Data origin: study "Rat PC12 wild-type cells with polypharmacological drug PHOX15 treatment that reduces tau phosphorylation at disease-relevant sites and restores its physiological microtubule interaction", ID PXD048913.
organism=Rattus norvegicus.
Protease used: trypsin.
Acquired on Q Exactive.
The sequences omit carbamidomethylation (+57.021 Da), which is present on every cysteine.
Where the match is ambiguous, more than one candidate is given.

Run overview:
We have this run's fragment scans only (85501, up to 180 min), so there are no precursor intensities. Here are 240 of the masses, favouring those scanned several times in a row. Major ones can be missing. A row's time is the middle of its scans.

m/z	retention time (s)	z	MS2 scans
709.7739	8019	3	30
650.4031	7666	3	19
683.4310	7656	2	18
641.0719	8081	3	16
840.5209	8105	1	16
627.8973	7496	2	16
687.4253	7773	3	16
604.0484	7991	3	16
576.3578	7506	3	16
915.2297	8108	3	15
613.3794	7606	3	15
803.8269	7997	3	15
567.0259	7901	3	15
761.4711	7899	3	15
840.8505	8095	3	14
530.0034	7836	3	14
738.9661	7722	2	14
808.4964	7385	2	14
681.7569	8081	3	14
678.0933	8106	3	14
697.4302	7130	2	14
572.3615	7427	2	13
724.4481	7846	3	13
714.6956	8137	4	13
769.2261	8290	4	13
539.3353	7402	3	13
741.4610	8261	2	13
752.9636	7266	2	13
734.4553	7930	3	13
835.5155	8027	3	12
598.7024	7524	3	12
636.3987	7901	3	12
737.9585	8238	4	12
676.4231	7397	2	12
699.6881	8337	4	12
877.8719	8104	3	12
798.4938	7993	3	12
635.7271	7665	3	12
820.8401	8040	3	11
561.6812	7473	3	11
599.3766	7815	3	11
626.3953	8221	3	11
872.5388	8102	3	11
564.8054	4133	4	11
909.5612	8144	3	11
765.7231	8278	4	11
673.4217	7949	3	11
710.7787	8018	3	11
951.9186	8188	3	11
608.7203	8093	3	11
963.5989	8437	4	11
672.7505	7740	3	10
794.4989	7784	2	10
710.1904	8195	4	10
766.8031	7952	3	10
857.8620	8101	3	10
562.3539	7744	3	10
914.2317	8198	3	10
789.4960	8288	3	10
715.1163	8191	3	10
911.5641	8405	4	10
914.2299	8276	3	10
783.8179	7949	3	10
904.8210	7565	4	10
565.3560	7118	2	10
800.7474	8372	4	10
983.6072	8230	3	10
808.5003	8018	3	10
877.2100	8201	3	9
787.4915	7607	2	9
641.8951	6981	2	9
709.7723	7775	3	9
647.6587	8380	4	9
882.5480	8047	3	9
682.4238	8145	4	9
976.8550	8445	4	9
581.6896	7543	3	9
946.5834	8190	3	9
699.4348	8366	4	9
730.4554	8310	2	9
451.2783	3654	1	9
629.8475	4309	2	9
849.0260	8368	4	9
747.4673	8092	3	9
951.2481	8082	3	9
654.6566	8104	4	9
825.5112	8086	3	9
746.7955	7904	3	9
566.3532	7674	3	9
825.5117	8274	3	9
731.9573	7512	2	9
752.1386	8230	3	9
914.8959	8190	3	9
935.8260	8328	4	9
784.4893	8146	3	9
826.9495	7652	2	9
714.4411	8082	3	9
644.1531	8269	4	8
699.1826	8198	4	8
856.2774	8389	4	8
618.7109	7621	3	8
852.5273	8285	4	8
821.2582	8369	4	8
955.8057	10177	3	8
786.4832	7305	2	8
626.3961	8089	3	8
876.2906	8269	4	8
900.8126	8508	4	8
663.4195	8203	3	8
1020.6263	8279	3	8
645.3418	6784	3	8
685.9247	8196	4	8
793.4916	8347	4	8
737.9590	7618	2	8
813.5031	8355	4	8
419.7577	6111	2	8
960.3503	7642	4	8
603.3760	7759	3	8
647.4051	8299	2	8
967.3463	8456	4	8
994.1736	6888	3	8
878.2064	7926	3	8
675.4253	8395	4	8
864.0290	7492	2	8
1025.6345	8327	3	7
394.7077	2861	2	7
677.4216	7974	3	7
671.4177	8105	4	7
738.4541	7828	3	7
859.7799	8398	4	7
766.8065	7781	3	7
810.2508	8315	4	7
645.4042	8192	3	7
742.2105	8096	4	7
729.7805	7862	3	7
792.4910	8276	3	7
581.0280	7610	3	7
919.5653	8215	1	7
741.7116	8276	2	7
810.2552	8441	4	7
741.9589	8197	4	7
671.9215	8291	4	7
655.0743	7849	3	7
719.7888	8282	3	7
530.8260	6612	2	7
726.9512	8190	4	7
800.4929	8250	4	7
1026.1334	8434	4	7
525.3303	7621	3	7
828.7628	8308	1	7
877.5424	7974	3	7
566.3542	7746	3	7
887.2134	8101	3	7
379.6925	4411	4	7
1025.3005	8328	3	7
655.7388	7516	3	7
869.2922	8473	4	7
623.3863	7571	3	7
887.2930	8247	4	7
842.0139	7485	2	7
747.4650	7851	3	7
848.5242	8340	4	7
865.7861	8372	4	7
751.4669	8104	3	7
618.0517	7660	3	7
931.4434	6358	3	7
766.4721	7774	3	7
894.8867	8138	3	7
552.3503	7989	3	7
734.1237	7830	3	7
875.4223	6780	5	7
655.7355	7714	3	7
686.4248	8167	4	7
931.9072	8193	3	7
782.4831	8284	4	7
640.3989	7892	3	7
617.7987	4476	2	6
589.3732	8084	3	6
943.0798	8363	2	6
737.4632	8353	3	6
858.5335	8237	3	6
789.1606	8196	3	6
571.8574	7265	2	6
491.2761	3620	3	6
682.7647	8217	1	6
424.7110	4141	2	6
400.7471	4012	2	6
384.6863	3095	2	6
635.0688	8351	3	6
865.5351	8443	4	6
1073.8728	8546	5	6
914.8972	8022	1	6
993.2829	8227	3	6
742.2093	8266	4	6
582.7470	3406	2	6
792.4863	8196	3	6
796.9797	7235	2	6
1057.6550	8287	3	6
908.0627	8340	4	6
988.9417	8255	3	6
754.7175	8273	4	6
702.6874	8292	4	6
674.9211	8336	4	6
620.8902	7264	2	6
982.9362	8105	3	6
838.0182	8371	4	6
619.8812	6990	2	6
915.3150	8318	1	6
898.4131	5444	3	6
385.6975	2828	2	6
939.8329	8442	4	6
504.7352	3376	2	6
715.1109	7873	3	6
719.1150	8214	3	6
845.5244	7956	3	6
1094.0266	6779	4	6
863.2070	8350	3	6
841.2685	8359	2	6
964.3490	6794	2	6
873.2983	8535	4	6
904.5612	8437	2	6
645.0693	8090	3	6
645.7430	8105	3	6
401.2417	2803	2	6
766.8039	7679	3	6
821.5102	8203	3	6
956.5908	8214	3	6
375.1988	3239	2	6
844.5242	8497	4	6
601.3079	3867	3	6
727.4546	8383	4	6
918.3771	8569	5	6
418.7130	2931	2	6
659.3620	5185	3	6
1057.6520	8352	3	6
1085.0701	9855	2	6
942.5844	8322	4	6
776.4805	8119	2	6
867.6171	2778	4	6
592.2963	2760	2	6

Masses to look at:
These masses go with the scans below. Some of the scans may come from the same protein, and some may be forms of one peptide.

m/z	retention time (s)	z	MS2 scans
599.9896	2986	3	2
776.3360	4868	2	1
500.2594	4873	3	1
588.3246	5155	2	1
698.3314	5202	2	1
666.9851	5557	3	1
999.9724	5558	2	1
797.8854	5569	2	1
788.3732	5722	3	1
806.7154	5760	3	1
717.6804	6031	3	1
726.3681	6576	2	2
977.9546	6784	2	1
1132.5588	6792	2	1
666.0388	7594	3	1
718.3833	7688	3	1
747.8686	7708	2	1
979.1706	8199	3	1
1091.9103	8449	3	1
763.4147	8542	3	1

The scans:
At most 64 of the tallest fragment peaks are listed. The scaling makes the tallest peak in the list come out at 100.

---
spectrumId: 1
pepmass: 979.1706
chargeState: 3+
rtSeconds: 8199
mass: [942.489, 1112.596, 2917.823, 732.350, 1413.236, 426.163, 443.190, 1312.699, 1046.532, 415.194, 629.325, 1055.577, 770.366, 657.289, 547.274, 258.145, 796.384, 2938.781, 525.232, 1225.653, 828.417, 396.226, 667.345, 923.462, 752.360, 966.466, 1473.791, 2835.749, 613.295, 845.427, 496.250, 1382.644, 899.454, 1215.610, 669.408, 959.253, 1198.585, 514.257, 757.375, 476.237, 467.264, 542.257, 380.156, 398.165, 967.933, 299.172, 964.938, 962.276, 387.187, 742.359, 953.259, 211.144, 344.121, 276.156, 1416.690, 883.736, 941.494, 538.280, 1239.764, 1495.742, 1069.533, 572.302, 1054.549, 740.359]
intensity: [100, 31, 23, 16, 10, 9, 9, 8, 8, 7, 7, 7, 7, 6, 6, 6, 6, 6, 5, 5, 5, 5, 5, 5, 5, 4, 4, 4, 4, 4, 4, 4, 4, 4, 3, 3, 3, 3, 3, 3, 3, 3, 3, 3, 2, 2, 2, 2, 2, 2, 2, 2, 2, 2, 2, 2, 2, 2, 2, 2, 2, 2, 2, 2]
Interpreted peaks: y9 942.49; y11 1112.60; y7 732.35; b5-17 426.16; b5 443.19; y13 1312.70; a5 415.19; y10 1055.58; b8 770.37; b7 657.29; y5 547.27; y2-18 258.15; b6-17 525.23; y8-17 828.42; PLGQ internal 396.23; b8-18 752.36; y8 845.43; b14 1382.64; y4 476.24; PLGQA internal 467.26; b6 542.26; QGL internal 299.17; y3-18 387.19; IP internal 211.14; b4 344.12; y2 276.16; b15 1495.74
Leading candidate: NGDGVVDIGELQQGLQSLGIPLGQAAEEK (prob. 0.99)

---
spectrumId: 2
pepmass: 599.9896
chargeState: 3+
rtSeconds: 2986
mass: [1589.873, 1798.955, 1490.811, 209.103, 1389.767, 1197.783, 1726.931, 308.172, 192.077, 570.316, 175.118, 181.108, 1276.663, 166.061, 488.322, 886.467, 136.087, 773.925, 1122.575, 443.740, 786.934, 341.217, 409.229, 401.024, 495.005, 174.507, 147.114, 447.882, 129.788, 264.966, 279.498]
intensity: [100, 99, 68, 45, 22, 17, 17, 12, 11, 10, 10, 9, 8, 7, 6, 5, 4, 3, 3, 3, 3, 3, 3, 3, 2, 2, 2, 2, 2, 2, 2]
Interpreted peaks: y14 1589.87; y13 1490.81; b2 209.10; y12 1389.77; y15 1726.93; b3 308.17; y10^2 570.32; y1 175.12; a2 181.11; y11 1276.66; y4 488.32; y8 886.47; y10-17 1122.58; y8^2 443.74; y14-17^2 786.93
Leading candidate: AHVTLHPRPEGDVTLR (prob. 0.90)

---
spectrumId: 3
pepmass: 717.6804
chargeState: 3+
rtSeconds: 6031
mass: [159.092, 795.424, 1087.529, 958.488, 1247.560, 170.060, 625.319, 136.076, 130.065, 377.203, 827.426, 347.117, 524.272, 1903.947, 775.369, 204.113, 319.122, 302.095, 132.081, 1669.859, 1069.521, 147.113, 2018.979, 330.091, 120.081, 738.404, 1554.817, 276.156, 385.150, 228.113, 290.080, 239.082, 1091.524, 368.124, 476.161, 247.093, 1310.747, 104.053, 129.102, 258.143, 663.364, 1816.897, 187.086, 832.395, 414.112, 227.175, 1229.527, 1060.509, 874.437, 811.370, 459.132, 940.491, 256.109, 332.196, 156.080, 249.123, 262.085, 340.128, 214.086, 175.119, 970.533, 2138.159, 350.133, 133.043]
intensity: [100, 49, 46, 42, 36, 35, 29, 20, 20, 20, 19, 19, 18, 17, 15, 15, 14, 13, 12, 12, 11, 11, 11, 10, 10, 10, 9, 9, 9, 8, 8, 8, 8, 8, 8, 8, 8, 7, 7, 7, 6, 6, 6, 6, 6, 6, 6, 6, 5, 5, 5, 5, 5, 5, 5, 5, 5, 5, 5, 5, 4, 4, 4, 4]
Interpreted peaks: imm W 159.09; imm Y 136.08; y7 775.37; b9 1091.52; y9 1060.51; y8 874.44; b7-18 811.37; y1 175.12
Leading candidate: HINDYVSYVWVGDNQVSR (prob. 0.60) or none of these (prob. 0.40)
Likely co-fragmented peptide: WCEYGLTFTEK, charge 2, m/z 717.32; its peaks: y1 147.11; y2 276.16; b2 347.12; y3 377.20; b3 476.16; y4 524.27; y5 625.32; y6 738.40; y7 795.42; y8 958.49; y9 1087.53; y10 1247.56

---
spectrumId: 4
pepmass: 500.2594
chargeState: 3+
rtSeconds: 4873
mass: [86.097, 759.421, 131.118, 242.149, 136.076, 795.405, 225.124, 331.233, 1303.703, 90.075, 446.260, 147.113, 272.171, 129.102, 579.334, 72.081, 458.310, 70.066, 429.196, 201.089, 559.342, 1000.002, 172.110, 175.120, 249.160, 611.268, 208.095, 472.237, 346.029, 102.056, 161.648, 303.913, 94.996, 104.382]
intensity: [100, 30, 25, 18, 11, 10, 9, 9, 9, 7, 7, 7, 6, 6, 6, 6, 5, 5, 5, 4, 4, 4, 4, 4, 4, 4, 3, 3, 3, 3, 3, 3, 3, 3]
Interpreted peaks: -
Leading candidate: unknown

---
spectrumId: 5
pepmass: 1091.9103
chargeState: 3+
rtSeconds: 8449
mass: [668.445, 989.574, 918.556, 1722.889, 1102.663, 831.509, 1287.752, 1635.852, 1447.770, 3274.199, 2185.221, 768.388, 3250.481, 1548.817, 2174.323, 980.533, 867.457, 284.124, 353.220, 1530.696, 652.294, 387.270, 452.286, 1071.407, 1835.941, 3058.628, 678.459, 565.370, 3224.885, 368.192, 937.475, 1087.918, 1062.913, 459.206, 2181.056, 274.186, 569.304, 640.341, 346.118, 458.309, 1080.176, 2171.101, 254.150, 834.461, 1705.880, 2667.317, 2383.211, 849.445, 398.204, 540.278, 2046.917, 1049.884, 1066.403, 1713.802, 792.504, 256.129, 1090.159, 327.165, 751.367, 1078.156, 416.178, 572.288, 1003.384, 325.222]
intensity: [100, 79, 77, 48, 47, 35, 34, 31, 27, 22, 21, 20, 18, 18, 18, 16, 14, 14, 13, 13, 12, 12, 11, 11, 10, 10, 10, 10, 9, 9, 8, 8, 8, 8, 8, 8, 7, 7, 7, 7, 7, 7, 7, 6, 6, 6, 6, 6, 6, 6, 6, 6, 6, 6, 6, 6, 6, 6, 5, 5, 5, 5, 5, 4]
Interpreted peaks: y6 668.45; y9 989.57; y16 1722.89; y10 1102.66; y7 831.51; y12 1287.75; y15 1635.85; y13 1447.77; b8 768.39; y14 1548.82; b10 980.53; b9 867.46; b3-18 284.12; PGVV internal 353.22; b7-17 652.29; y3 387.27; PGVVV internal 452.29; PGVVVL internal 565.37; VNPG internal 368.19; y2 274.19; CGQ internal 346.12; y4 458.31; PGV internal 254.15; b9-18 849.45; SVNP internal 398.20; b8-17 751.37; b4 416.18
Leading candidate: DSVNPGVVVLLGCGALSSTCGQLASYPLALVR (prob. 0.90)

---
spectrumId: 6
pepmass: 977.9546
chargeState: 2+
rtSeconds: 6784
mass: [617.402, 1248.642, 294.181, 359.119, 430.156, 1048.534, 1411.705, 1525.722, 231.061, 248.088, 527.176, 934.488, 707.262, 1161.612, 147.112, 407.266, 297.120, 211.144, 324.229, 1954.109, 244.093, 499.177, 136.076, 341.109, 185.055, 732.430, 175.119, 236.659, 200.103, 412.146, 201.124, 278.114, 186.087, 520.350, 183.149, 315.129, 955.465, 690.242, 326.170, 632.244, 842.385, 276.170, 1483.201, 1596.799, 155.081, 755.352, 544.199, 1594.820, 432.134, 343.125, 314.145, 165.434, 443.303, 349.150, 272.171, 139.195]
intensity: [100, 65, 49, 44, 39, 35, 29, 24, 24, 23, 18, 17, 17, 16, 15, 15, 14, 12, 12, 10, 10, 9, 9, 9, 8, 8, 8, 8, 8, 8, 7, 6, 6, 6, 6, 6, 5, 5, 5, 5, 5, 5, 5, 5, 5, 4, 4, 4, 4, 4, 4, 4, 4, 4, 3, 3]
Interpreted peaks: y5 617.40; y11 1248.64; y2 294.18; b3 359.12; b4 430.16; y9 1048.53; y12 1411.71; b2 231.06; b5-17 527.18; y8 934.49; b6 707.26; y10 1161.61; y1 147.11; y3 407.27; PL internal 211.14; PLI internal 324.23; DQ internal 244.09; imm Y 136.08; b3-18 341.11; y6 732.43; QA internal 200.10; b4-18 412.15; SL internal 201.12; NY internal 278.11; AN internal 186.09; y4 520.35; PL-28 internal 183.15; DQA internal 315.13; b6-17 690.24; DPL internal 326.17; y2-18 276.17; y14 1596.80; b5 544.20; NSDD internal 432.13; QAN internal 314.15; ANY internal 349.15
Leading candidate: DDQANYSLNSDDPLIFK (prob. 0.99)

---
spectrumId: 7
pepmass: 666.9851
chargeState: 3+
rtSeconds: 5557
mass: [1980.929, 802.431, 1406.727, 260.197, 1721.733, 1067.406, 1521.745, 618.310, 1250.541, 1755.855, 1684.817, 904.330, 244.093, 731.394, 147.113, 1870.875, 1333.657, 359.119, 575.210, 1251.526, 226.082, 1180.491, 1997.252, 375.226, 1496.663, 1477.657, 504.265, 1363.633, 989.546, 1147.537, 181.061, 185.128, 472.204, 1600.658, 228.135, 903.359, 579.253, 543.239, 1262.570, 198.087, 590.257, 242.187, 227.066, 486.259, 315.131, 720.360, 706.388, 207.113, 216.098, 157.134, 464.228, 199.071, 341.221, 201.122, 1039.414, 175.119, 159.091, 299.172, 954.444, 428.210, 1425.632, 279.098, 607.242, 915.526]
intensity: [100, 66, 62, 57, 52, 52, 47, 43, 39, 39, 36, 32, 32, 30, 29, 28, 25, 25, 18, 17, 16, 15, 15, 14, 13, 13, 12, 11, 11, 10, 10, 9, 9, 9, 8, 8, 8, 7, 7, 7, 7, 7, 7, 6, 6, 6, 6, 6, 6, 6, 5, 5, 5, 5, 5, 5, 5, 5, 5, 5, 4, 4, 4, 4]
Interpreted peaks: y7 802.43; y12 1406.73; y2 260.20; b15-18 1721.73; b9-17 1067.41; y13 1521.75; y5 618.31; b11-18 1250.54; y15 1755.86; y14 1684.82; b2 244.09; y6 731.39; y1 147.11; y16 1870.88; NED internal 359.12; b5-18 575.21; b11-17 1251.53; b2-18 226.08; b10-17 1180.49; y3 375.23; y4 504.27; b12-18 1363.63; IA internal 185.13; LNED internal 472.20; LN internal 228.14; b8-18 903.36; b10-18^2 590.26; y2-18 242.19; b2-17 227.07; y4-18 486.26; b3 315.13; a2 216.10; IA-28 internal 157.13; ALN internal 299.17; YD internal 279.10
Leading candidate: QDAYDGRDYIALNEDLK (prob. 0.99)

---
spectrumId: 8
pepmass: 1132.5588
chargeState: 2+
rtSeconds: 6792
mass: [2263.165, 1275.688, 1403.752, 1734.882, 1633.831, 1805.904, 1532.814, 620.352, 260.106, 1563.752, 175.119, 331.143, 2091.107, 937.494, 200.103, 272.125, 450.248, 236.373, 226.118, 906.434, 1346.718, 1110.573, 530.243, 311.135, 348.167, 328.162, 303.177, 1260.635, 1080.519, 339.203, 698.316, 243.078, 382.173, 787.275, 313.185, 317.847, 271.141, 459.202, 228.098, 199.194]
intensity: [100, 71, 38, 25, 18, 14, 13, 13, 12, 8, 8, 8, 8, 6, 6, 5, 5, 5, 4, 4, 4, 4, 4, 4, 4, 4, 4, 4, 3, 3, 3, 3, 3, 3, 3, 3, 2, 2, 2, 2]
Interpreted peaks: y11 1275.69; y13 1403.75; y16 1734.88; y15 1633.83; y17 1805.90; y5 620.35; b2 260.11; y1 175.12; b3 331.14; y8 937.49; QA internal 200.10; y3 450.25; PQ internal 226.12; y12 1346.72; b5 530.24; QAQ internal 328.16; y2 303.18; PQL internal 339.20; b2-17 243.08; AQA internal 271.14; b4 459.20
Leading candidate: MQAQATTEGAPQLSMVGLFQR (prob. 0.99)

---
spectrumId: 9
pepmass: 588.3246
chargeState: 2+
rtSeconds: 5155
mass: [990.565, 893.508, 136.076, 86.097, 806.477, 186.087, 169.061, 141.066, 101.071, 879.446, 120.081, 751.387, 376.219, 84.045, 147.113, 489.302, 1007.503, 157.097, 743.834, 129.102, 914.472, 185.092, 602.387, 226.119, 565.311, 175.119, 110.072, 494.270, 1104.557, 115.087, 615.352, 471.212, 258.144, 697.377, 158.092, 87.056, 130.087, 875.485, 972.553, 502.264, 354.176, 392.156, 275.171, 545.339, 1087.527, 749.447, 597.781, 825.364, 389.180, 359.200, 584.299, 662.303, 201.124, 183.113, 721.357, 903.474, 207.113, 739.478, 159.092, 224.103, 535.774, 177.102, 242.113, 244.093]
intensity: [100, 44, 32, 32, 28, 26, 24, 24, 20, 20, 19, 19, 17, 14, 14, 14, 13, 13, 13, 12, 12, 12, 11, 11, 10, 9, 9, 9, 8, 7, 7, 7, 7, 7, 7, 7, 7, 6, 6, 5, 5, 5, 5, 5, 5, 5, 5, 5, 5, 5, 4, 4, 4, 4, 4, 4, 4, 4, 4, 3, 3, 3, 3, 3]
Interpreted peaks: y9 990.57; y8 893.51; imm L/I 86.10; y7 806.48; b2 186.09; b2-17 169.06; imm Q 101.07; imm F 120.08; y3 376.22; imm Q-17 84.05; y1 147.11; y4 489.30; PS-28 internal 157.10; y1-18 129.10; PS internal 185.09; y5 602.39; PSGFLL internal 615.35; y2-17 258.14; a2 158.09; imm N 87.06; y1-17 130.09; y9-18 972.55; PSGFL internal 502.26; y2 275.17; PSGF internal 389.18; PSG-18 internal 224.10; PSG internal 242.11
Leading candidate: ANPSGFLLTQK (prob. 0.99)
Likely co-fragmented peptide: APQQWATFAR, charge 2, m/z 588.30; its peaks: y1 175.12; y4 494.27; y5 565.31; y6 751.39; y7 879.45; y8 1007.50; y9 1104.56

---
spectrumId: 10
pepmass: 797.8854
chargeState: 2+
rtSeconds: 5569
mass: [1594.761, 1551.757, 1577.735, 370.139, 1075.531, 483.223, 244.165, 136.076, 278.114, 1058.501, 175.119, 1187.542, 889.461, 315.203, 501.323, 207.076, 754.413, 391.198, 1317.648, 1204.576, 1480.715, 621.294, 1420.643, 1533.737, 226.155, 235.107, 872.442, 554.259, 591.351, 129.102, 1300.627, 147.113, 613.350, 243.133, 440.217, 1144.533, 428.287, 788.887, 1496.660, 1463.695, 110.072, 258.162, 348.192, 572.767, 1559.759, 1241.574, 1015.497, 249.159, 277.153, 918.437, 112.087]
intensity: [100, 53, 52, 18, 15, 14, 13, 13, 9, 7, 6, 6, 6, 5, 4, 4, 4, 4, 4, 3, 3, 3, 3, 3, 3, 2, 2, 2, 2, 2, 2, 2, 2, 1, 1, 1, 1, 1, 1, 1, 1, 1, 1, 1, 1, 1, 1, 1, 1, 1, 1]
Interpreted peaks: p 1594.76; y9 1075.53; imm Y 136.08; b2 278.11; y9-17 1058.50; y1 175.12; y10-17 1187.54; y7 889.46; y4 501.32; b3 391.20; y11 1317.65; y10 1204.58; y12 1480.72; b12 1420.64; y7-17 872.44; y11-17 1300.63; y5-17 613.35; p-18^2 788.89; y12-17 1463.70; imm R-17 112.09
Leading candidate: [Carbamyl]-AYLEGECVEGLRR (prob. 0.85) or none of these (prob. 0.15)

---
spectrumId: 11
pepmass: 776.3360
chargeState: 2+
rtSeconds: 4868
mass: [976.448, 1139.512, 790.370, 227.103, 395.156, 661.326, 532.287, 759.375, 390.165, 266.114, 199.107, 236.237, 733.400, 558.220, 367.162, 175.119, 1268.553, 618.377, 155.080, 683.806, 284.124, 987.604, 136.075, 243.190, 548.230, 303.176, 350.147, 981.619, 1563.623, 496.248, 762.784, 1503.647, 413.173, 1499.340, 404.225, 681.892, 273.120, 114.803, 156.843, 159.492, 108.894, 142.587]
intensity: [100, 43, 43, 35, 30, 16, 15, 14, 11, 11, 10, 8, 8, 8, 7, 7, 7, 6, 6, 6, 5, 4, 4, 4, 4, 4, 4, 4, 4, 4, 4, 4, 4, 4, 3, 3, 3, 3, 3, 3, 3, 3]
Interpreted peaks: y7 976.45; y8 1139.51; y6 790.37; PE internal 227.10; b4-18 395.16; y5 661.33; y4 532.29; PEY internal 390.17; b3-18 266.11; PE-28 internal 199.11; b5-18 558.22; y1 175.12; y9 1268.55; GP internal 155.08; b3 284.12; imm Y 136.08; y2 303.18; YW internal 350.15; y3 404.23
Leading candidate: EGPEYWEEQTQR (prob. 0.98)

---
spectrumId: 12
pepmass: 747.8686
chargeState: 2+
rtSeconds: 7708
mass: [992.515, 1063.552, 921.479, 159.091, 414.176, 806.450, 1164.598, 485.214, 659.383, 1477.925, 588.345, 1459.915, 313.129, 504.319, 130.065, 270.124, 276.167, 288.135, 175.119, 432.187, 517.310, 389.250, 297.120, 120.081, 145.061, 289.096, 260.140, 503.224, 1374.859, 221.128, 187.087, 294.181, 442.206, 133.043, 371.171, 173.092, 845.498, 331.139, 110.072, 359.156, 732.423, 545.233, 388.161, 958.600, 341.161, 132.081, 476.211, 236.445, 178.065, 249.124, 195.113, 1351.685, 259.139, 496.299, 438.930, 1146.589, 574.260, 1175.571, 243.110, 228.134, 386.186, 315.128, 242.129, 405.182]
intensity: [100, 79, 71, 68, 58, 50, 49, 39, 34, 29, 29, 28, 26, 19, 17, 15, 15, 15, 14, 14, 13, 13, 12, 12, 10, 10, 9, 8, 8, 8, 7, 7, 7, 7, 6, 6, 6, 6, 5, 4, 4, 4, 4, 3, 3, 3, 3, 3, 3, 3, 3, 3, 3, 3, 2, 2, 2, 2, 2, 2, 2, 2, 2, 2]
Interpreted peaks: y9 992.52; y10 1063.55; y8 921.48; imm W 159.09; b3-18 414.18; y7 806.45; y11 1164.60; b4-18 485.21; y6 659.38; y5 588.35; b2-18 313.13; WT-18 internal 270.12; y2 276.17; WT internal 288.14; y1 175.12; b3 432.19; y4 517.31; y3 389.25; imm F 120.08; b1 145.06; WT-28 internal 260.14; b4 503.22; TA internal 173.09; b2 331.14; TAAD internal 359.16; y2-17 259.14; y11-18 1146.59; b5 574.26
Leading candidate: [Carbamyl]-TWTAADFAAQITR (prob. 0.90)

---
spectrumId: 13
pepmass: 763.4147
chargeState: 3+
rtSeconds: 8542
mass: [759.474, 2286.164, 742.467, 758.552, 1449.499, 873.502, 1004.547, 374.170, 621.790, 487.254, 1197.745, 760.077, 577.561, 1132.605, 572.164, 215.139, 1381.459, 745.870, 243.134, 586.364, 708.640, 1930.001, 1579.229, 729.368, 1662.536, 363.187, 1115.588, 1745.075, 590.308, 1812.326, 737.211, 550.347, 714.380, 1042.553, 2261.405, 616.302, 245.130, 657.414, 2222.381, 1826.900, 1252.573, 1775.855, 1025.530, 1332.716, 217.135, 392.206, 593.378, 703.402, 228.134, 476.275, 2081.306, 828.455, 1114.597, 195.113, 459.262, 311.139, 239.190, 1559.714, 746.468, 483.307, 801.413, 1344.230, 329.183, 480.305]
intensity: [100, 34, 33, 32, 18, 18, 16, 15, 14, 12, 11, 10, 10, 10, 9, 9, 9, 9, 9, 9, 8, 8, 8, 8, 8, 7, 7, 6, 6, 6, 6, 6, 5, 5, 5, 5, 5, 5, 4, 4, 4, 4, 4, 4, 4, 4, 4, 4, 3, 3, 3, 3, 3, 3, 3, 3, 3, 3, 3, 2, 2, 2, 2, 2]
Interpreted peaks: y8 873.50; y9 1004.55; EPF internal 374.17; b4 487.25; y10 1132.61; a2 215.14; b2 243.13; y3 363.19; y10-17 1115.59; y5 590.31; PFEIVQ internal 714.38; b5 616.30; b9-18 1025.53; y12 1332.72; y6 703.40; y4 476.28; b7 828.46; y10-18 1114.60; a4 459.26; QSL internal 329.18
Leading candidate: IEPFEIVQSLQMLGLNISEK (prob. 0.99)

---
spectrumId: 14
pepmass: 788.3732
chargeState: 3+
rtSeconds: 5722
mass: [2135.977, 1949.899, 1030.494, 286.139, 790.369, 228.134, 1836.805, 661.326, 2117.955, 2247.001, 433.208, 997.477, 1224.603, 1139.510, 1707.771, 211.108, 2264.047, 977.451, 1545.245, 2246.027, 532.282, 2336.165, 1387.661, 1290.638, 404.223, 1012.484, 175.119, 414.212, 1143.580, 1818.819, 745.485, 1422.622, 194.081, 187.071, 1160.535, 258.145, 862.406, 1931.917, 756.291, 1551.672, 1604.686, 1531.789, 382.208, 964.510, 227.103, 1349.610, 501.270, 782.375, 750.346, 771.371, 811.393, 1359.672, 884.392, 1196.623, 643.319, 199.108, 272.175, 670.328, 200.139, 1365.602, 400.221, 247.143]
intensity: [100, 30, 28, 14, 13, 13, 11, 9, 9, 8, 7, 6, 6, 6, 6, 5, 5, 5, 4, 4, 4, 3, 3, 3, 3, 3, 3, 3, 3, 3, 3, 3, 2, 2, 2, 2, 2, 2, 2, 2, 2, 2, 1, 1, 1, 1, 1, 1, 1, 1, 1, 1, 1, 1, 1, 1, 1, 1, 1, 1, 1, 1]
Against scan 11, the neutral mass is about 811.44 Da heavier. Recurring here: that scan's y1, y3, y4, y5, y6 and y8.
Interpreted peaks: y16 2135.98; y15 1949.90; y6 790.37; b2 228.13; y14 1836.81; y5 661.33; y16-18 2117.96; y17-17 2247.00; b10 1224.60; y8 1139.51; y13 1707.77; b2-17 211.11; y17 2264.05; y17-18 2246.03; y4 532.28; b11 1387.66; y3 404.22; y1 175.12; b3 414.21; y14-18 1818.82; y11 1422.62; y12 1551.67; PE internal 227.10; p-18^3 782.38; a11 1359.67; y5-18 643.32; PE-28 internal 199.11; a2 200.14; y10 1365.60
Leading candidate: VQWIEREGPEYWEEQTQR (prob. 0.99)
Likely co-fragmented peptide: DAVFIPAGWDNDKK, charge 2, m/z 788.40; its peaks: b2 187.07; b3 286.14; b4 433.21; y7 862.41; y9 1030.49; y10 1143.58; y11 1290.64

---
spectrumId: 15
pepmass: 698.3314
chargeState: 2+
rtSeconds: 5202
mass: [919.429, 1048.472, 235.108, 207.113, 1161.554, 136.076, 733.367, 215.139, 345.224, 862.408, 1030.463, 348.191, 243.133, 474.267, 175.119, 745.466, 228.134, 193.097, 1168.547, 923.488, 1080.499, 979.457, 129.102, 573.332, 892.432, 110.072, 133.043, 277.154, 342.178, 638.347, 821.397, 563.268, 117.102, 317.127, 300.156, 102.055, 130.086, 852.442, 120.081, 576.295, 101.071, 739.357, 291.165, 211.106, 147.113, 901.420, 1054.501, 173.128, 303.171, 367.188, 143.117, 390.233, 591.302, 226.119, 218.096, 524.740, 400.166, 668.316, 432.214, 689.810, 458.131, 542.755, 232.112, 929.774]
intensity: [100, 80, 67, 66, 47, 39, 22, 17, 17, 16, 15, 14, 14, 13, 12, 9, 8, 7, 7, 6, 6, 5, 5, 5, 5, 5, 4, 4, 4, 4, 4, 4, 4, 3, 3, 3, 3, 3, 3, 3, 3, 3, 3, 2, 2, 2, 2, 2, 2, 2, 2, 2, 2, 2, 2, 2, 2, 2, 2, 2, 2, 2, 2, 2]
Interpreted peaks: y8 919.43; y9 1048.47; b2 235.11; a2 207.11; y10 1161.55; imm Y 136.08; y6 733.37; LE-28 internal 215.14; y3 345.22; y7 862.41; y9-18 1030.46; b3 348.19; LE internal 243.13; y4 474.27; y1 175.12; y5 573.33; imm C(cam) 133.04; YL internal 277.15; LEG internal 300.16; imm E 102.06; y8-18 901.42; y6^2 367.19; y9^2 524.74
Leading candidate: AYLEGECVEGLR (prob. 0.99)
Likely co-fragmented peptide: VQNMALYADVSGK, charge 2, m/z 698.35; its peaks: y1 147.11; b2 228.13; y3 291.17; b3 342.18; y4 390.23; y6 576.30; y7 739.36; y8 852.44; y9 923.49

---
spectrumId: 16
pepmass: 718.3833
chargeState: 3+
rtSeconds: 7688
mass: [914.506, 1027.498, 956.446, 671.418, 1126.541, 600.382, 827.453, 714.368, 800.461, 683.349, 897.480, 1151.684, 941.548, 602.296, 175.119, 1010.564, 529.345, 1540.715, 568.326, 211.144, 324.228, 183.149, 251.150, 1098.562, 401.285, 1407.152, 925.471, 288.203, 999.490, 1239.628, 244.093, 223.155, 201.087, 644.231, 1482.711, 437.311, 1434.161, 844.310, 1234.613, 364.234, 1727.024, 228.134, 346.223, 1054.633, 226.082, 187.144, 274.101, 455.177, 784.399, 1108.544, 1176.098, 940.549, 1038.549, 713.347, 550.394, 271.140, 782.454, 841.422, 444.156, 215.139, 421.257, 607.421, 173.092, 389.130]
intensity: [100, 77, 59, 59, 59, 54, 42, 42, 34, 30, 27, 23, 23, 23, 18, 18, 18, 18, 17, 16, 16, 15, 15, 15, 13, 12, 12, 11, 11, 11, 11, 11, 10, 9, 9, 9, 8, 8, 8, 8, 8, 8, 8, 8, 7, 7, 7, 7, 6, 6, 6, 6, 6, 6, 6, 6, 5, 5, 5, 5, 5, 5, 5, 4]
Interpreted peaks: y8 914.51; b9 956.45; y6 671.42; b11 1126.54; y5 600.38; y7 800.46; b6 683.35; y8-17 897.48; y1 175.12; y9-17 1010.56; y4 529.35; b5 568.33; b2 251.15; a11 1098.56; y3 401.29; y2 288.20; b12 1239.63; NE internal 244.09; a2 223.16; EA internal 201.09; b14 1482.71; b3 364.23; LN internal 228.13; b3-18 346.22; NE-18 internal 226.08; DTG internal 274.10; b7 784.40; b11-18 1108.54; AAQ internal 271.14; y7-18 782.45; b8 841.42; b4 421.26; EA-28 internal 173.09; DTGD internal 389.13
Leading candidate: HILGFDTGDAVLNEAAQILR (prob. 0.99)

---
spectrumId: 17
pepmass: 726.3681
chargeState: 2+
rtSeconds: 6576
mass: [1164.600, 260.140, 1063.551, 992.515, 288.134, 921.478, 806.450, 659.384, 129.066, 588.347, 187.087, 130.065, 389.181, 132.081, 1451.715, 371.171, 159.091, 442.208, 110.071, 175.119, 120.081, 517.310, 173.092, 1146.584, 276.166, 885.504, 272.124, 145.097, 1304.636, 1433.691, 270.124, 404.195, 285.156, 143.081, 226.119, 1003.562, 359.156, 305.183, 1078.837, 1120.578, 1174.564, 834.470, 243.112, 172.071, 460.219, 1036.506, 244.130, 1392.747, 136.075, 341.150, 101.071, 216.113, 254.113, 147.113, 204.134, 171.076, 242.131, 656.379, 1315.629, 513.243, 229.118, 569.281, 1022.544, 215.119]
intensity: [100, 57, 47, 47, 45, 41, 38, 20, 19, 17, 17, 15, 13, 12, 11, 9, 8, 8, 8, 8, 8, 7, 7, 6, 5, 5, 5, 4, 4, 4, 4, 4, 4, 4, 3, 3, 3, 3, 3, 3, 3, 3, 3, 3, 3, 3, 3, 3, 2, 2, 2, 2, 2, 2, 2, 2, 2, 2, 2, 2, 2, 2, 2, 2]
Relative to scan 12, the neutral mass is about 43.00 Da lighter. The peaks in common include scan 12's y4, y5, y6, y7, y8, y9, y10 and y11. Moved by the same mass: that scan's b2 to 288.13, b3 to 389.18, b4 to 460.22.
Interpreted peaks: y11 1164.60; a2 260.14; y10 1063.55; y9 992.52; b2 288.13; y8 921.48; y7 806.45; y6 659.38; y5 588.35; b3 389.18; b3-18 371.17; imm W 159.09; b4-18 442.21; y1 175.12; imm F 120.08; y4 517.31; TA internal 173.09; y11-18 1146.58; y2 276.17; TA-28 internal 145.10; b2-18 270.12; AA internal 143.08; TAA-18 internal 226.12; TAAD internal 359.16; b4 460.22; TAA internal 244.13; imm Q 101.07; b5-18 513.24
Leading candidate: TWTAADFAAQITR (prob. 0.99)

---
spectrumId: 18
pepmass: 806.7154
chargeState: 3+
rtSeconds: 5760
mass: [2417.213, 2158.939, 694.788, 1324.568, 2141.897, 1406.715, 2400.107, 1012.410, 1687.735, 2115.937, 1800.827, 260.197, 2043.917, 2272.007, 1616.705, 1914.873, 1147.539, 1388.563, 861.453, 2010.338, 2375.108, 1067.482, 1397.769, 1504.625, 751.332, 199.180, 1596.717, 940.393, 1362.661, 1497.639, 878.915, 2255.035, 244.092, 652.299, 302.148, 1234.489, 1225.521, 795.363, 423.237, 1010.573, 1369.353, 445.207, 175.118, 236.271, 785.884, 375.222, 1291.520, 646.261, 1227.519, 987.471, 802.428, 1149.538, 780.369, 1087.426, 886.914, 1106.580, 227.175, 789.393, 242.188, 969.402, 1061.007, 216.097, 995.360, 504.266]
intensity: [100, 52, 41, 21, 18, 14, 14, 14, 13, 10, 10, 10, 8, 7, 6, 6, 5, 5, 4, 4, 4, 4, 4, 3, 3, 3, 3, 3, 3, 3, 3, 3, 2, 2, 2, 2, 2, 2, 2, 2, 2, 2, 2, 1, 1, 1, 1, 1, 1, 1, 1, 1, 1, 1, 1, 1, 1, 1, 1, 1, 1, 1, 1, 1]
Interpreted peaks: b18 2158.94; b18-17 2141.90; y12 1406.72; b8 1012.41; b14 1687.74; b15 1800.83; y2 260.20; b17 2043.92; b19 2272.01; b13 1616.71; b16 1914.87; b10 1225.52; y3 375.22; b5-17 646.26; y7 802.43; y2-18 242.19; y4 504.27
Leading candidate: [Carbamyl]-GYRQDAYDGRDYIALNEDLK (prob. 0.40) or none of these (prob. 0.60)

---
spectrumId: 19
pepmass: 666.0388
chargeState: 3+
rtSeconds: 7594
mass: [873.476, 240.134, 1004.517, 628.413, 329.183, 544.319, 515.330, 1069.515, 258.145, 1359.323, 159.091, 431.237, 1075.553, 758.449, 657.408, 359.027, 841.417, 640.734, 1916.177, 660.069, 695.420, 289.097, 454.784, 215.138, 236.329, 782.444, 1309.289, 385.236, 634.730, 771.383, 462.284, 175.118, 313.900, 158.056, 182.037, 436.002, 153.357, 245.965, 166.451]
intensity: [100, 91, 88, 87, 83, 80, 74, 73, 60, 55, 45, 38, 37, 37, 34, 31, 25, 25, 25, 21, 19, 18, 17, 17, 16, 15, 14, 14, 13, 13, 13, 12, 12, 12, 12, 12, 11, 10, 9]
Interpreted peaks: y6 628.41; a3 329.18; y5 515.33; b9 1069.52; imm W 159.09; b7 841.42; y1 175.12
Leading candidate: IQDRQEAIDWLLGLAVR (prob. 0.90)

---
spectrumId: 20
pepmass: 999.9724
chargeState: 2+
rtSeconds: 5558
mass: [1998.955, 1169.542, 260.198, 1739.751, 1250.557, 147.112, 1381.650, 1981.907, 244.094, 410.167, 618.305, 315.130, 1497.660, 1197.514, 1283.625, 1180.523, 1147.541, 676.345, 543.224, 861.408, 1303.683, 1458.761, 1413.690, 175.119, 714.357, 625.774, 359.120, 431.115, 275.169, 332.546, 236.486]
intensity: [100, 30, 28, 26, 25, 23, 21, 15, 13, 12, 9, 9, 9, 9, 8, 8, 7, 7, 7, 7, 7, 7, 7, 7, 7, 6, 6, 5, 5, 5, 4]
Same neutral mass as scan 7, at another charge and at about the same time. The peaks in common include scan 7's b2, b3, y1, y2 and y5.
Interpreted peaks: y2 260.20; b15 1739.75; b11-18 1250.56; y1 147.11; b12 1381.65; b2 244.09; y5 618.31; b3 315.13; b10 1197.51; y6-17 714.36; b11-18^2 625.77; NED internal 359.12
Leading candidate: QDAYDGRDYIALNEDLK (prob. 0.90)

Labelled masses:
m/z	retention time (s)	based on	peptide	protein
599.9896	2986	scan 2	AHVTLHPRPEGDVTLR	RT1.Ag (or a close relative)
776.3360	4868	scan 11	EGPEYWEEQTQR	RT1.Ag
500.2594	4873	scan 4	unassigned	-
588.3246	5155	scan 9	ANPSGFLLTQK	Inpp5k
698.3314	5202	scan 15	AYLEGECVEGLR	RT1.Ag
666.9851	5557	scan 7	QDAYDGRDYIALNEDLK	RT1.Ag
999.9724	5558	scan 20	QDAYDGRDYIALNEDLK	RT1.Ag
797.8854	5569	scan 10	[Carbamyl]-AYLEGECVEGLRR	RT1.Ag
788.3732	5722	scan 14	VQWIEREGPEYWEEQTQR	RT1.Ag
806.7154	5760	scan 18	[Carbamyl]-GYRQDAYDGRDYIALNEDLK (only a guess)	RT1.Ag, if the peptide is right
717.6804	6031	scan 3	HINDYVSYVWVGDNQVSR (uncertain)	Inpp5k, if the peptide is right
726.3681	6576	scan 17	TWTAADFAAQITR	RT1.Ag
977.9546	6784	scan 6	DDQANYSLNSDDPLIFK	Ada
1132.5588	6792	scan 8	MQAQATTEGAPQLSMVGLFQR	Slc25a24
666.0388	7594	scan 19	IQDRQEAIDWLLGLAVR	Rtraf
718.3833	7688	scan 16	HILGFDTGDAVLNEAAQILR	Rtraf
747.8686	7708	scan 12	[Carbamyl]-TWTAADFAAQITR	RT1.Ag
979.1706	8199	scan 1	NGDGVVDIGELQQGLQSLGIPLGQAAEEK	Slc25a24
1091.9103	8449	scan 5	DSVNPGVVVLLGCGALSSTCGQLASYPLALVR	Slc25a24
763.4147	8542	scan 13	IEPFEIVQSLQMLGLNISEK	Slc25a24

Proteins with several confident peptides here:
- Scans 1, 5, 8 and 13: 4 peptides of Mitochondrial adenyl nucleotide antiporter SLC25A24 (Slc25a24, B1WC67). These scans cover residues 34-62, 106-125, 377-408 and 411-431 of its 475 residues.
- Scans 2, 7, 10, 11, 12, 14, 15, 17 and 20: 7 peptides of Protein involved in peptide presentation (RT1.Ag, P70527). These scans cover residues 49-66, 115-144, 158-170 and 187-202 of its 345 residues. 1 of the peptides could also come from a close relative. Scan 18 may belong here too.
- Scans 16 and 19: 2 peptides of RNA transcription, translation and transport factor protein (Rtraf, Q6QI16). These scans cover residues 107-123 and 238-257 of its 296 residues.